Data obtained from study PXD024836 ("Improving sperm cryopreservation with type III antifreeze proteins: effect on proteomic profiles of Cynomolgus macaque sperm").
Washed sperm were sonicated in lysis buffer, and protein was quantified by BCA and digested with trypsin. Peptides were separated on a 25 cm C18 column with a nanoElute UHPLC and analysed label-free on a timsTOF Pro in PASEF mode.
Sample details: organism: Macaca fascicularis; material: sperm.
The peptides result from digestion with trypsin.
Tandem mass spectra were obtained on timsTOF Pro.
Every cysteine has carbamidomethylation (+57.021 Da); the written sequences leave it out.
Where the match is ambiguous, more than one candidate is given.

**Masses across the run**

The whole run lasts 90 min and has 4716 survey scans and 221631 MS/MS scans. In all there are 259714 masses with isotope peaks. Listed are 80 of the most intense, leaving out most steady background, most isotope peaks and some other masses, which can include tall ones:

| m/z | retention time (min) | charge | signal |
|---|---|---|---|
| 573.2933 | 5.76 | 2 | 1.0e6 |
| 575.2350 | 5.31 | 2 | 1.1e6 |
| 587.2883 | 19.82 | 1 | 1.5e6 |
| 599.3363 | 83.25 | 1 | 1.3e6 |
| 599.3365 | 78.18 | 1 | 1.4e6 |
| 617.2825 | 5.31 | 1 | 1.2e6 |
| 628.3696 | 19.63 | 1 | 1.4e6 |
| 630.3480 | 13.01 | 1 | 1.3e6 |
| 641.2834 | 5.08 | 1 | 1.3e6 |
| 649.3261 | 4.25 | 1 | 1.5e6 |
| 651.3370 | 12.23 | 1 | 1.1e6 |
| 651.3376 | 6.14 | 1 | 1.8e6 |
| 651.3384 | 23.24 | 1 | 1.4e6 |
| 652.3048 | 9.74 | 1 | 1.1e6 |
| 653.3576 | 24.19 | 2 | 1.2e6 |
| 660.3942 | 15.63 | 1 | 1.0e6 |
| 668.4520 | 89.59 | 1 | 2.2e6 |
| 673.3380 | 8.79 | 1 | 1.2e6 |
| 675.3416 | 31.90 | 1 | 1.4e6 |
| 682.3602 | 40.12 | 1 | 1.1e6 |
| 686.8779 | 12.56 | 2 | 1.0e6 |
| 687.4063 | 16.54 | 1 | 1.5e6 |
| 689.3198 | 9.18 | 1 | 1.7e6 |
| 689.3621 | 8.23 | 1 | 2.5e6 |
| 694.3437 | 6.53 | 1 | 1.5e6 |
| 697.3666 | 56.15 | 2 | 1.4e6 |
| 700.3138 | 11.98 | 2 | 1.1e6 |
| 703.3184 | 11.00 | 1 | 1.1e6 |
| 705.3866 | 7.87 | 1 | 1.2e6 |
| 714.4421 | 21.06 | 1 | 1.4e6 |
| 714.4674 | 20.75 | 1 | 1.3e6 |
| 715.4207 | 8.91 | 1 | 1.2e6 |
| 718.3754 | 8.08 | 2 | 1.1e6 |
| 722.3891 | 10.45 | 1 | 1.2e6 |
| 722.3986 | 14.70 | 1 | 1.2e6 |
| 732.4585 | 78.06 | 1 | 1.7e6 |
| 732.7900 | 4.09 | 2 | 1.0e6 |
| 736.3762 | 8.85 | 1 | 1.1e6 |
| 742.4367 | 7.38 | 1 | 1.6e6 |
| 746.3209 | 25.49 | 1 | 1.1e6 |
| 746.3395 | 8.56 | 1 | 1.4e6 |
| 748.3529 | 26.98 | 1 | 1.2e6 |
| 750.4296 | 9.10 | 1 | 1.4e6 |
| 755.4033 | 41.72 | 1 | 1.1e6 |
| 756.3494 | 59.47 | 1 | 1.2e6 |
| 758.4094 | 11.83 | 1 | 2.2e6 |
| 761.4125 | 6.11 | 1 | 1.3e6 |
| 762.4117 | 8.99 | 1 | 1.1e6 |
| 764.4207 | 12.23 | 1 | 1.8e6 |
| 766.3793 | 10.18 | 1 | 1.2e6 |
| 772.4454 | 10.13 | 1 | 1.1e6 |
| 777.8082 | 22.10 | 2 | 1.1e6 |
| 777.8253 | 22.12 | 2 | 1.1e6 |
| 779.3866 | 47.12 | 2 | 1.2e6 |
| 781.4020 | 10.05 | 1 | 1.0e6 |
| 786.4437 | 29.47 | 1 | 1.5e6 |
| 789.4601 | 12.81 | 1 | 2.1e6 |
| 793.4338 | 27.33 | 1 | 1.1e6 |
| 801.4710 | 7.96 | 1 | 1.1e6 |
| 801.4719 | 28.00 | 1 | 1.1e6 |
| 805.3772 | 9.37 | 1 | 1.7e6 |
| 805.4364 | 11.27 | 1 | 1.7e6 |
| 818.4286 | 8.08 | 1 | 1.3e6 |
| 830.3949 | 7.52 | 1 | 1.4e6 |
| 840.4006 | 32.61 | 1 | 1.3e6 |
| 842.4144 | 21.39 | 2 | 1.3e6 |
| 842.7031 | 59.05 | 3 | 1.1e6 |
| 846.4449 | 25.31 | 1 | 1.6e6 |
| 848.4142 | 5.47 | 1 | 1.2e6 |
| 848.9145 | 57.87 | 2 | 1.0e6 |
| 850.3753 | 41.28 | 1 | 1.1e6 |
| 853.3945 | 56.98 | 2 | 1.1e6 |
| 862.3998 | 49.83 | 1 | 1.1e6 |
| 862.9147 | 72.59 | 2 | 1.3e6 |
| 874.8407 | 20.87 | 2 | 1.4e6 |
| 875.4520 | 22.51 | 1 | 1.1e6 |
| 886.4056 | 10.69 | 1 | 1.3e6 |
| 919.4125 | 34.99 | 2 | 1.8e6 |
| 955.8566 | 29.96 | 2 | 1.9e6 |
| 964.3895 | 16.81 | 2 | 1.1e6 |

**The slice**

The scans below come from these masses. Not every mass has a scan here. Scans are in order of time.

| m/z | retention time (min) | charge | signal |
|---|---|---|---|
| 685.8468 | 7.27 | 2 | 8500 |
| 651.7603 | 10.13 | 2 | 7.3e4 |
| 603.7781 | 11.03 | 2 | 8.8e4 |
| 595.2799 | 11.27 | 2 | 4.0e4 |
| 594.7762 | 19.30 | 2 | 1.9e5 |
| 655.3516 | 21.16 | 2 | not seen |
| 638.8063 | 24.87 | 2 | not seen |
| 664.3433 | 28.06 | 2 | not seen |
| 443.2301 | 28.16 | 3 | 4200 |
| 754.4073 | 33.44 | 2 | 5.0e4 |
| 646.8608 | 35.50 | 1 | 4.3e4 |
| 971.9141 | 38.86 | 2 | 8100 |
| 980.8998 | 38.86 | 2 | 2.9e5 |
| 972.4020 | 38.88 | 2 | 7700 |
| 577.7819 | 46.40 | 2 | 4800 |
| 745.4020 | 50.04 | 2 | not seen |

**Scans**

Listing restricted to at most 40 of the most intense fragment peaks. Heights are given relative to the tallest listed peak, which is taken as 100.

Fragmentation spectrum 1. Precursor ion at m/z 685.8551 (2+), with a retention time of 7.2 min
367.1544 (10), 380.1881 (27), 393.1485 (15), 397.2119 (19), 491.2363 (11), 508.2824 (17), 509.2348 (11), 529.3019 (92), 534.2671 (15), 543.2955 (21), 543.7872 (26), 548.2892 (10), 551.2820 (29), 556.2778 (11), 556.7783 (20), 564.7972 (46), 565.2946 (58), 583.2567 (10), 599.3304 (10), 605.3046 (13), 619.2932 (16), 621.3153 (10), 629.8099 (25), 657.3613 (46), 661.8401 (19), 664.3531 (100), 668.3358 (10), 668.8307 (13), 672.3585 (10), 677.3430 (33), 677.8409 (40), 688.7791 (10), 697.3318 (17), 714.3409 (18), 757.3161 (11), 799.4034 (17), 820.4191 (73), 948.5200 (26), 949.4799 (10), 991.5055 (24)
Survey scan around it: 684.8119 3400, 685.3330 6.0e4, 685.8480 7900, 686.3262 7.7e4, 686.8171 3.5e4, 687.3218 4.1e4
Fragment matches: y5 529.3019 | y6 +Q 657.3613 | y7 +Y 820.4191 | y8 +K(+43.01) 991.5055 | y9++ +H 564.7972 | b3 +LEH 380.1881 | b4 +K(+43.01) 551.2820 | b5 +Y 714.3409 | y9-NH3++ 556.2778 | b4-NH3 534.2671 | b5-NH3 697.3318 | parent-NH3++ 677.3430 | y9++ M+1 565.2946 | parent-NH3++ M+1 677.8409
Plausible peptides:
* LEHK(+43.01)YQPASVR (0.90)

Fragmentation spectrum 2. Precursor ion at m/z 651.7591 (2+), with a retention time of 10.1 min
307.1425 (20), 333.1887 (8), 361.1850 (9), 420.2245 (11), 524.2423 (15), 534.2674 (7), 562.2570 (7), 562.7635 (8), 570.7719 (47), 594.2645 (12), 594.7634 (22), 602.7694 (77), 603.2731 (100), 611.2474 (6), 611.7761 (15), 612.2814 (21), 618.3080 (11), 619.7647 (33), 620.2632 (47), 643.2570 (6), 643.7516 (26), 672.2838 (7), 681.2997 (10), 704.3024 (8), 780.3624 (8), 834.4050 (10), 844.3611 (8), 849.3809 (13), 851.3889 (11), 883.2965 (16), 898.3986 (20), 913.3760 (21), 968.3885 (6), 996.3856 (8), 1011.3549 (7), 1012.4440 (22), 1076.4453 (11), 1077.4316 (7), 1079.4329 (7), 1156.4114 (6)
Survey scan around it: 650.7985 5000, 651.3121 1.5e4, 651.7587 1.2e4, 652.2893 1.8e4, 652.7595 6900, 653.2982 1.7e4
Fragment matches: y2 +CK 307.1425 | y3 +I 420.2245 | y4 +N 534.2674 | y5 +M(+15.99) 681.2997 | y6 +Y 844.3611 | y7 +S(+79.97) 1011.3549 | b6 883.2965 | b7 +I 996.3856 | b8 +C 1156.4114 | y6-CH4SO 780.3624 | y7-H3PO4 913.3760 | y8-H3PO4 1076.4453 | b3-H3PO4 361.1850 | b4-H3PO4 524.2423 | b7-H3PO4 898.3986 | a7 968.3885 | parent-H3PO4++ 602.7694 | parent-CH4SO++ 619.7647 | parent-NH3++ 643.2570 | parent-H3PO4++ M+1 603.2731 | parent-CH4SO++ M+1 620.2632
Plausible peptides:
* KYS(+79.97)YM(+15.99)NICK (0.99)

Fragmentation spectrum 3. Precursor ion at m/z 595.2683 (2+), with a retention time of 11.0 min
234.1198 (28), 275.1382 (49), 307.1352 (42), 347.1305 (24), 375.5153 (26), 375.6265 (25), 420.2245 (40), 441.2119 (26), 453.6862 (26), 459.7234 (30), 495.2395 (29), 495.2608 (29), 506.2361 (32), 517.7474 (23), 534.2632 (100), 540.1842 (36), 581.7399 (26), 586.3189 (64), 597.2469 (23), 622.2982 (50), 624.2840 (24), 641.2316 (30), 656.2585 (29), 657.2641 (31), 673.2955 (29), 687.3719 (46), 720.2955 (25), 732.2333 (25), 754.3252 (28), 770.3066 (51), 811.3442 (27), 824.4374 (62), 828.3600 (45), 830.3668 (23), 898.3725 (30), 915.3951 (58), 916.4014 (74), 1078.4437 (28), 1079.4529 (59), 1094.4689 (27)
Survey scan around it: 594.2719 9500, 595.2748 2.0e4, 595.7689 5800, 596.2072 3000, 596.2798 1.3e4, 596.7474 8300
Fragment matches: no assignments
Plausible peptides: no reliable match

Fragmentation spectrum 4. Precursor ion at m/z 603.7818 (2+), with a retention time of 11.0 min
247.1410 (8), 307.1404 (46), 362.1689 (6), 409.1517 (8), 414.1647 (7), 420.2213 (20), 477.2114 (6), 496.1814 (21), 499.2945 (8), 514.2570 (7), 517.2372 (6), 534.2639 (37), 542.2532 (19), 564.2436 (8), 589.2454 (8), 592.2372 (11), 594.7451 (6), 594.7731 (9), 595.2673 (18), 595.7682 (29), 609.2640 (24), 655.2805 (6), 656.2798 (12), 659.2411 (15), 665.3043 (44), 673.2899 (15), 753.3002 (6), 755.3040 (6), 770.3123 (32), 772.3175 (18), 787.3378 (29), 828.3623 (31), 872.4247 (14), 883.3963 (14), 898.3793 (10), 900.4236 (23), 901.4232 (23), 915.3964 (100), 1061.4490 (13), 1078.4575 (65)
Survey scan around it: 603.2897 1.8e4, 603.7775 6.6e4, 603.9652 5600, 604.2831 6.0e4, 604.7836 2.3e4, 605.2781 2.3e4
Against scan 2, this peptide measures about 95.95 Da lighter. Recurring here: scan 2's y2, y3 and y4. Moved by the same mass: scan 2's b6 to 787.3378, b7 to 900.4236, y7 to 915.3964.
Fragment matches: y2 +CK 307.1404 | y3 +I 420.2213 | y4 +N 534.2639 | y5 +M 665.3043 | y6 +Y 828.3623 | y7 +S 915.3964 | y8 +Y 1078.4575 | b4 542.2532 | b5 +M 673.2899 | b6 +N 787.3378 | b7 +I 900.4236 | y4-NH3 517.2372 | y7-NH3 898.3793 | y8-NH3 1061.4490 | b3-NH3 362.1689 | b5-H2O 655.2805 | b5-NH3 656.2798 | b6-NH3 770.3123 | b7-NH3 883.3963 | a4 514.2570 | a7 872.4247 | parent-H2O++ 594.7731 | parent-NH3++ 595.2673 | int(YMN) 409.1517 | int(YSY) 414.1647 | int(SYMN) 496.1814 | b7 M+1 901.4232
Plausible peptides:
* KYSYMNICK (0.99)

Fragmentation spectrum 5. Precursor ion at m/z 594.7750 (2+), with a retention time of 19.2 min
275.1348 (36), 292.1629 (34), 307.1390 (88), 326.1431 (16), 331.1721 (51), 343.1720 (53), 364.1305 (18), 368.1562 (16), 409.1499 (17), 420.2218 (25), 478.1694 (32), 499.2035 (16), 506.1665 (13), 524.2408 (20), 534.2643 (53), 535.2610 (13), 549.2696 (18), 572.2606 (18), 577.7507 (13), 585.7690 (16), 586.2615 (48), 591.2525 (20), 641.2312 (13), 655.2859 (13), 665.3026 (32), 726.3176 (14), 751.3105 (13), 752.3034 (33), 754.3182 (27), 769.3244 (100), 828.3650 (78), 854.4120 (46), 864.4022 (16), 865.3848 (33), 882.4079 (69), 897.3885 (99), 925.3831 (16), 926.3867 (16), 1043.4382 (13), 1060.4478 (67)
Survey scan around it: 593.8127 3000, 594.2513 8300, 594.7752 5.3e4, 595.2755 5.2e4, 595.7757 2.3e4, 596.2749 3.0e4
Against scan 4, this peptide measures about 18.01 Da lighter. Recurring here: scan 4's y2, y3, y4, y5 and y6. Shifted by that mass: that scan's b4 to 524.2408, b5 to 655.2859, b6 to 769.3244, b7 to 882.4079, y7 to 897.3885.
Fragment matches: y2 +CK 307.1390 | y3 +I 420.2218 | y4 +N 534.2643 | y5 +M 665.3026 | y6 +Y 828.3650 | y7 +S(-18.01) 897.3885 | y8 +Y 1060.4478 | b2 +KY 292.1629 | b4 +S(-18.01)Y 524.2408 | b5 +M 655.2859 | b6 +N 769.3244 | b7 +I 882.4079 | b2-NH3 275.1348 | b3-H2O 343.1720 | b6-H2O 751.3105 | b6-NH3 752.3034 | b7-H2O 864.4022 | b7-NH3 865.3848 | a7 854.4120 | parent-H2O++ 585.7690 | parent-NH3++ 586.2615 | int(S(-18.01)YM) 364.1305 | int(YMN) 409.1499 | int(S(-18.01)YMN) 478.1694
Plausible peptides:
* KYS(-18.01)YMNICK (0.90)

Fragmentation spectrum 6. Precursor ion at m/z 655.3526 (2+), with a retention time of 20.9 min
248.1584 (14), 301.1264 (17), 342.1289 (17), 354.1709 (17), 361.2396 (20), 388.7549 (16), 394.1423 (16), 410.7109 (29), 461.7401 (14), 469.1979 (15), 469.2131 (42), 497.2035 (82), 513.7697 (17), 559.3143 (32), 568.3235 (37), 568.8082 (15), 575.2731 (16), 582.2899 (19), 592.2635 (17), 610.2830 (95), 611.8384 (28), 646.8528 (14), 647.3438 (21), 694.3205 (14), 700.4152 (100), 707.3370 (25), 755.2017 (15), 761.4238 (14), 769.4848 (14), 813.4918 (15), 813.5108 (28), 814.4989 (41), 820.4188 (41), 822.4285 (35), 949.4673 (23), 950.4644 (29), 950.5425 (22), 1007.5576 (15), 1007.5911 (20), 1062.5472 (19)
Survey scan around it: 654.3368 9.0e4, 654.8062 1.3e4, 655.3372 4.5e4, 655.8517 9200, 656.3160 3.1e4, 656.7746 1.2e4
Fragment matches: y2 +TK 248.1584 | y3 +L 361.2396 | y6 +PIE 700.4152 | y7 +L 813.5108 | y8 +H 950.5425 | y9 +G 1007.5911 | y10++ +Q 568.3235 | y11++ +S 611.8384 | b5 497.2035 | b6 +L 610.2830 | b7 +P 707.3370 | b7++ 354.1709 | b8 +I 820.4188 | b8++ 410.7109 | b9 +E 949.4673 | b10 +L 1062.5472 | b11++ +T 582.2899 | y10-H2O++ 559.3143 | a5 469.2131 | parent-NH3++ 646.8528
Plausible peptides:
* SSQGHLPIELTK (0.99)

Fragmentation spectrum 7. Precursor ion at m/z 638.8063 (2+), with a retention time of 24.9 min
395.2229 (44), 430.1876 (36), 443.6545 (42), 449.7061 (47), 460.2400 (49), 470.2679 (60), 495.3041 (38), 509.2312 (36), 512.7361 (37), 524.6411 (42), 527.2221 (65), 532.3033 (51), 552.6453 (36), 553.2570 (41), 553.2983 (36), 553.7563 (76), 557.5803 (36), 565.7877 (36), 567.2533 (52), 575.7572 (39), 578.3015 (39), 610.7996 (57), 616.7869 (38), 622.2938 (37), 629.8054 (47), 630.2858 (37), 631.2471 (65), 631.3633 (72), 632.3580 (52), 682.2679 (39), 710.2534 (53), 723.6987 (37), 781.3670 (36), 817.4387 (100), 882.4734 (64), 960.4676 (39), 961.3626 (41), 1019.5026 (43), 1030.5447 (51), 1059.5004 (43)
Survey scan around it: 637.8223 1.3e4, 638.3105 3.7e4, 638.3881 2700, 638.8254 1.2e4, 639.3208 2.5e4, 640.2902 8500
Fragment matches: y5 532.3033 | y9 1019.5026 | y10-NH3 1059.5004 | parent-H2O++ 629.8054
Plausible peptides:
* AEGDSWVLNGTK (0.55)

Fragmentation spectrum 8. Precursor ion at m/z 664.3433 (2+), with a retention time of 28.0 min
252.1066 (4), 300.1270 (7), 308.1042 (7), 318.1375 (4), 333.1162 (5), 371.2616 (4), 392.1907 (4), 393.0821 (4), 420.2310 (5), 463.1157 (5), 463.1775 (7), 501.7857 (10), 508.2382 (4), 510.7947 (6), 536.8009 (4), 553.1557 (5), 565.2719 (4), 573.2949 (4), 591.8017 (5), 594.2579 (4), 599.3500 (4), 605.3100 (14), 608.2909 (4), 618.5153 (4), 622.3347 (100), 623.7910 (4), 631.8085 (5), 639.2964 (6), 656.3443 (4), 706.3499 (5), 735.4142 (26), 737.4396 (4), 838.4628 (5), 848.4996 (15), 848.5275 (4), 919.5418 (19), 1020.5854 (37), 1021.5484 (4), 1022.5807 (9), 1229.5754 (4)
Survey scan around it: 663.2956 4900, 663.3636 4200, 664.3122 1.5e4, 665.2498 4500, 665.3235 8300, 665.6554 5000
Fragment matches: y5 622.3347 | y6 +L 735.4142 | y7 +L 848.4996 | y8 +A 919.5418 | y9 +T 1020.5854 | y9++ 510.7947 | b2 +FC 308.1042 | b6 706.3499 | y5-NH3 605.3100 | y9-H2O++ 501.7857 | int(NH) 252.1066 | int(CTA) 333.1162
Plausible peptides:
* FCTALLPVNHR (0.99)

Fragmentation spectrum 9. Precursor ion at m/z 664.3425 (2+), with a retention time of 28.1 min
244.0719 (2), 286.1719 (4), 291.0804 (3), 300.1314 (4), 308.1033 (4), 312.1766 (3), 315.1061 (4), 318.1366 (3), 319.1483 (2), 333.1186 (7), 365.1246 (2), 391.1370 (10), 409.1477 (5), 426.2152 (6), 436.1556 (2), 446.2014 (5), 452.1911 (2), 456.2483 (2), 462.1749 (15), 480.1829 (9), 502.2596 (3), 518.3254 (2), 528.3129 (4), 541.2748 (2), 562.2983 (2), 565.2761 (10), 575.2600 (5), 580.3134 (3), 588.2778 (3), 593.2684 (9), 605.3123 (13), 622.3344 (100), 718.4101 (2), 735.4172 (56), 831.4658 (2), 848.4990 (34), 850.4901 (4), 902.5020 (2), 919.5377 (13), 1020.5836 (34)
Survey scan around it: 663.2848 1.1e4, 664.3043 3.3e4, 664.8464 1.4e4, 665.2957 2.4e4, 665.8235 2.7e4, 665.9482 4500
Same precursor as scan 8 and at about the same time. Shared peaks include that scan's b2, y5, y6, y7, y8 and y9.
Fragment matches: y2 +HR 312.1766 | y3 +N 426.2152 | y5 +PV 622.3344 | y6 +L 735.4172 | y7 +L 848.4990 | y8 +A 919.5377 | y9 +T 1020.5836 | b2 +FC 308.1033 | b3 +T 409.1477 | b4 +A 480.1829 | b5 +L 593.2684 | y5-NH3 605.3123 | y7-NH3 831.4658 | y8-NH3 902.5020 | b3-H2O 391.1370 | b4-H2O 462.1749 | b5-H2O 575.2600 | a4 452.1911 | a5 565.2761 | int(TAL) 286.1719 | int(CTA-H2O) 315.1061 | int(CTA) 333.1186 | int(CTAL) 446.2014
Plausible peptides:
* FCTALLPVNHR (0.99)

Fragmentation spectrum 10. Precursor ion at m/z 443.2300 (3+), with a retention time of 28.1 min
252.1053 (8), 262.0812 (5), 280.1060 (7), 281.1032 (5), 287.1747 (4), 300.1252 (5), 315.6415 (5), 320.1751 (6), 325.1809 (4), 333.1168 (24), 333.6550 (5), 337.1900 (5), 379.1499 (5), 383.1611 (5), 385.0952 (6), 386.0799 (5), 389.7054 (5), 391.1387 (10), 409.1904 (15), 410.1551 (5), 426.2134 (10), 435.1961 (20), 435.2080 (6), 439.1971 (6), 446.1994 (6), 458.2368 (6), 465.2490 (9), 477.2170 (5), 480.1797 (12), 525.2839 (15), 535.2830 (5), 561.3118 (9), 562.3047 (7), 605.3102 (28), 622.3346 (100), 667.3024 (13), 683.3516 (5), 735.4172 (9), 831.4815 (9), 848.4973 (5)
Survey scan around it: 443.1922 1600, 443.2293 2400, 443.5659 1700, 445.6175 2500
Same neutral mass as scan 9, in a different charge state and at about the same time. Recurring here: that scan's b4, y3, y5, y6 and y7.
Fragment matches: y3 +NHR 426.2134 | y4 +V 525.2839 | y5 +P 622.3346 | y6 +L 735.4172 | y7 +L 848.4973 | b4 480.1797 | y3-NH3 409.1904 | y5-NH3 605.3102 | y7-NH3 831.4815 | b3-H2O 391.1387 | a2 280.1060 | int(NH) 252.1053 | int(CT) 262.0812 | int(CTA) 333.1168 | int(CTAL) 446.1994
Plausible peptides:
* FCTALLPVNHR (0.99)

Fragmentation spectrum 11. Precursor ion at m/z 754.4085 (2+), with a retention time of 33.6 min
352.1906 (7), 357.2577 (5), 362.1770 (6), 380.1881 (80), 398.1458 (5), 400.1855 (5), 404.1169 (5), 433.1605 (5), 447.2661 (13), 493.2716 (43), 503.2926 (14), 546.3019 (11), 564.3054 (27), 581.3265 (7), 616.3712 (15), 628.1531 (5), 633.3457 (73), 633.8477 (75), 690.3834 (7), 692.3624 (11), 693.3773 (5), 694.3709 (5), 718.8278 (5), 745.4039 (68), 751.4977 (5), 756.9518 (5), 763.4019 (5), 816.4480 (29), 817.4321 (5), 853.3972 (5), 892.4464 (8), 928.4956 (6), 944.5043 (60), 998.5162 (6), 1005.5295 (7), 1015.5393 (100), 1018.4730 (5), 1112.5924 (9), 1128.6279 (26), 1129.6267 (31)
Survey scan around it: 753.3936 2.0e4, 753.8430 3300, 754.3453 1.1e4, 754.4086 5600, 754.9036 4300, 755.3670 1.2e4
Fragment matches: y4 503.2926 | y5 +I 616.3712 | y7 +AE 816.4480 | y8 +Q 944.5043 | y9 +A 1015.5393 | y10 +L 1128.6279 | y11++ +H 633.3457 | b3 +ELH 380.1881 | b4 +L 493.2716 | b5 +A 564.3054 | b6 +Q 692.3624 | b7 +A 763.4019 | b8 +E 892.4464 | b9 +I 1005.5295 | y9-NH3 998.5162 | b3-H2O 362.1770 | b5-H2O 546.3019 | a3 352.1906 | parent-H2O++ 745.4039 | y11++ M+1 633.8477 | y10 M+1 1129.6267
Plausible peptides:
* ELHLAQAEIQSLR (0.99)

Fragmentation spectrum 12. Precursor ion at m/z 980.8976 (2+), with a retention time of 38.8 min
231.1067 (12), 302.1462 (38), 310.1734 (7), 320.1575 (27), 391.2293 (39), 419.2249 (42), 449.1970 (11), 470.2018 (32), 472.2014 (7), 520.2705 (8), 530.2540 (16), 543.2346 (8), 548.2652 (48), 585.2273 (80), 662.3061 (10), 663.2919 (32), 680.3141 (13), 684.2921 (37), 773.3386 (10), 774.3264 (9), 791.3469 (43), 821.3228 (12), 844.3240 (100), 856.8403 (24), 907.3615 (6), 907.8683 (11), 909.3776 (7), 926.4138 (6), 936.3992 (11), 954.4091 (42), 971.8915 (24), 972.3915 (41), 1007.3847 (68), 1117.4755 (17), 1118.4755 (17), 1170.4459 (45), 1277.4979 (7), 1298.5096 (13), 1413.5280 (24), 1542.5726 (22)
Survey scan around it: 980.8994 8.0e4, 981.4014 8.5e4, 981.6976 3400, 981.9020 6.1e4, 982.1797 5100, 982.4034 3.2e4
Fragment matches: y2 +YK 310.1734 | y3 +C 470.2018 | y4 +D 585.2273 | y5 +V 684.2921 | y6 +C 844.3240 | y7 +Y 1007.3847 | y8 +Y 1170.4459 | y9 +Q 1298.5096 | y10 +D 1413.5280 | y11 +E 1542.5726 | y12++ +V 821.3228 | y13++ +A 856.8403 | y14++ +T 907.3615 | b3 +FTA 320.1575 | b4 +V 419.2249 | b5 +E 548.2652 | b6 +D 663.2919 | b7 +Q 791.3469 | b8 +Y 954.4091 | b9 +Y 1117.4755 | b10 +C 1277.4979 | b3-H2O 302.1462 | b5-H2O 530.2540 | b7-H2O 773.3386 | b7-NH3 774.3264 | b8-H2O 936.3992 | a4 391.2293 | a5 520.2705 | a8 926.4138 | parent-H2O++ 971.8915 | parent-NH3++ 972.3915 | int(VEDQ) 472.2014 | y14++ M+1 907.8683 | b9 M+1 1118.4755
Plausible peptides:
* FTAVEDQYYCVDCYK (0.99)

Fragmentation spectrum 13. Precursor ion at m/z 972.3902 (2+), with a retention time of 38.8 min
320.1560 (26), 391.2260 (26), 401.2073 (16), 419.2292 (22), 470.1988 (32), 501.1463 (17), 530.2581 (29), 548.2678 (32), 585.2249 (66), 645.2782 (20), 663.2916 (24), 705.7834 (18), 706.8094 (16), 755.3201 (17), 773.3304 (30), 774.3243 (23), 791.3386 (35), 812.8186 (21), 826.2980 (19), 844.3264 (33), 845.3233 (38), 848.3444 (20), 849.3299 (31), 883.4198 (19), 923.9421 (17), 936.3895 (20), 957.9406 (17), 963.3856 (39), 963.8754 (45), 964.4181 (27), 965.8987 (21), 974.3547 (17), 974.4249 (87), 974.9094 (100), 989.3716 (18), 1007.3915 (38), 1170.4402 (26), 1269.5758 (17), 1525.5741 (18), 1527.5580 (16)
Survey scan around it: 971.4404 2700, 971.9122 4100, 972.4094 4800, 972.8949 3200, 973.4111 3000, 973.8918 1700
Against scan 12, this peptide measures about 17.01 Da lighter. Recurring here: that scan's b4, b5, b6, y3, y4, y6, y7 and y8. Shifted by that mass, divided by the ion's charge: that scan's b7 to 774.3243, y11 to 1525.5741, y12++ to 812.8186, y13++ to 848.3444.
Fragment matches: y3 +CYK 470.1988 | y4 +D 585.2249 | y6 +CV 844.3264 | y7 +Y 1007.3915 | y8 +Y 1170.4402 | y11 +EDQ(-17.03) 1525.5741 | y12++ +V 812.8186 | y13++ +A 848.3444 | b3 +FTA 320.1560 | b4 +V 419.2292 | b5 +E 548.2678 | b6 +D 663.2916 | b7 +Q(-17.03) 774.3243 | y7-H2O 989.3716 | b5-H2O 530.2581 | b6-H2O 645.2782 | parent-H2O++ 963.3856 | parent-NH3++ 963.8754
Plausible peptides:
* FTAVEDQ(-17.03)YYCVDCYK (0.90)

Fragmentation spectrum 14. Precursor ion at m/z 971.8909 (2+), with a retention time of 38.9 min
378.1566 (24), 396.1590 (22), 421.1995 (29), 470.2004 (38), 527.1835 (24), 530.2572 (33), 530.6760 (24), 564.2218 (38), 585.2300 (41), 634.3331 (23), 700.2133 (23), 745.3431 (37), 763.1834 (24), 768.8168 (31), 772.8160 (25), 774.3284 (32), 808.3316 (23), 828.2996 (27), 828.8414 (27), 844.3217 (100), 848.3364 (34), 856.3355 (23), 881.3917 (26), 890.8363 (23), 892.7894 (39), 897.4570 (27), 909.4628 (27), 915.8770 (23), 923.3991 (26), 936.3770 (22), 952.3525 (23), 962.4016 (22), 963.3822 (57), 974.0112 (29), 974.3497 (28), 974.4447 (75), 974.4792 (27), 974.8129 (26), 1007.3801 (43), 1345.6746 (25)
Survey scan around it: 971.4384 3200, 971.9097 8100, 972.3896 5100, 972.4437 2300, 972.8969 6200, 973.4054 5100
Fragment matches: y3 +CYK 470.2004 | y4 +D 585.2300 | y6 +CV 844.3217 | y7 +Y 1007.3801 | b5 530.2572 | y13-NH3++ 848.3364 | parent-NH3++ 963.3822
Plausible peptides:
* FT(-18.01)AVEDQYYCVDCYK (0.20)
* FTAVE(-18.01)DQYYCVDCYK (0.10)
* FTAVED(-18.01)QYYCVDCYK (0.05)
These differ only in where the modification sits.

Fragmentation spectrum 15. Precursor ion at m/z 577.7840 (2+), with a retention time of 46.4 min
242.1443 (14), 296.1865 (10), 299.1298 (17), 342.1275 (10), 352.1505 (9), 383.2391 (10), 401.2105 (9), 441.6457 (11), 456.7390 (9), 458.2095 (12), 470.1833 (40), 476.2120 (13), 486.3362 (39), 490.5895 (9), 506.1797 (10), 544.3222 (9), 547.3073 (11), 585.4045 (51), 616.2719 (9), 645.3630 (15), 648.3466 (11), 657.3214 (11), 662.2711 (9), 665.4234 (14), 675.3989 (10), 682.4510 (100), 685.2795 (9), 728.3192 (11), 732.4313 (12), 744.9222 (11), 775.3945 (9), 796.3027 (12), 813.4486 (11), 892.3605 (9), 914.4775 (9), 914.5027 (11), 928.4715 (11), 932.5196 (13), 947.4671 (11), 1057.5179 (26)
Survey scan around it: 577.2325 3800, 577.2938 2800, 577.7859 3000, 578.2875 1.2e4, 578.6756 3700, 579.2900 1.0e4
Fragment matches: y6 813.4486 | y7 +D 928.4715 | y8 +E 1057.5179 | b3 +PED 342.1275 | b4 +Q 470.1833 | b6-H2O 728.3192 | b7-NH3 892.3605
Plausible peptides:
* PEDQLYYVK (0.98)

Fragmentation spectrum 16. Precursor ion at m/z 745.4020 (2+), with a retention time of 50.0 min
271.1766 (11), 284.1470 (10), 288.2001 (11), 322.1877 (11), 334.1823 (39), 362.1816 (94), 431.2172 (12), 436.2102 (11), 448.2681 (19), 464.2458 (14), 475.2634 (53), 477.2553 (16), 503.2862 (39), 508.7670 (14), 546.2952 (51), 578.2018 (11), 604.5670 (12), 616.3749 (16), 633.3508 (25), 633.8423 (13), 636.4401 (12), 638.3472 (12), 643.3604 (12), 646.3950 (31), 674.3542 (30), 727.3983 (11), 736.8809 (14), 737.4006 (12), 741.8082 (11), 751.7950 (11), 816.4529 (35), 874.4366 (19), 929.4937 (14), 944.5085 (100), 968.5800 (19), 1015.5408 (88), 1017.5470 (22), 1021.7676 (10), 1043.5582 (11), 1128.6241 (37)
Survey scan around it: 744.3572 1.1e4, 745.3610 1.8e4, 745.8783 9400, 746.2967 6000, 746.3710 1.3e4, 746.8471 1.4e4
Against scan 11, this peptide measures about 18.01 Da lighter. The peaks in common include that scan's y4, y5, y7, y8, y9, y10 and y11++. Shifted by that mass: that scan's b3 to 362.1816, b4 to 475.2634, b5 to 546.2952, b6 to 674.3542, b8 to 874.4366.
Fragment matches: y2 +LR 288.2001 | y4 +QS 503.2862 | y5 +I 616.3749 | y7 +AE 816.4529 | y8 +Q 944.5085 | y9 +A 1015.5408 | y10 +L 1128.6241 | y11++ +H 633.3508 | b3 +(-18.01)-ELH 362.1816 | b4 +L 475.2634 | b5 +A 546.2952 | b6 +Q 674.3542 | b8 +AE 874.4366 | y2-NH3 271.1766 | y8-NH3++ 464.2458 | b7-H2O 727.3983 | a3 334.1823 | parent-NH3++ 736.8809 | int(HLA) 322.1877
Plausible peptides:
* (-18.01)-ELHLAQAEIQSLR (0.75)

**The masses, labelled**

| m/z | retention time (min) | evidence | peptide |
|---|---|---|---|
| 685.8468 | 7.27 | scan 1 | LEHK(+43.01)YQPASVR |
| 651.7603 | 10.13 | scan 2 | KYS(+79.97)YM(+15.99)NICK |
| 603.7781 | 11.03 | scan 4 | KYSYMNICK |
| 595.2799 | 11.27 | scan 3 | not assigned |
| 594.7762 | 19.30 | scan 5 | KYS(-18.01)YMNICK |
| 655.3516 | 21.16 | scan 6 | SSQGHLPIELTK |
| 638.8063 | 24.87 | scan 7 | AEGDSWVLNGTK (uncertain) |
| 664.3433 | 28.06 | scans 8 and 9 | FCTALLPVNHR |
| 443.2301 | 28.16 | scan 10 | FCTALLPVNHR |
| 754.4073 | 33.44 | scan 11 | ELHLAQAEIQSLR |
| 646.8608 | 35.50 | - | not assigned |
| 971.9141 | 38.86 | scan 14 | FT(-18.01)AVEDQYYCVDCYK (only a guess) |
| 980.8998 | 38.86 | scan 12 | FTAVEDQYYCVDCYK |
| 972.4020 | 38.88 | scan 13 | FTAVEDQ(-17.03)YYCVDCYK |
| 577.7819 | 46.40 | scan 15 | PEDQLYYVK |
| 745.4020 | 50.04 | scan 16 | (-18.01)-ELHLAQAEIQSLR (uncertain) |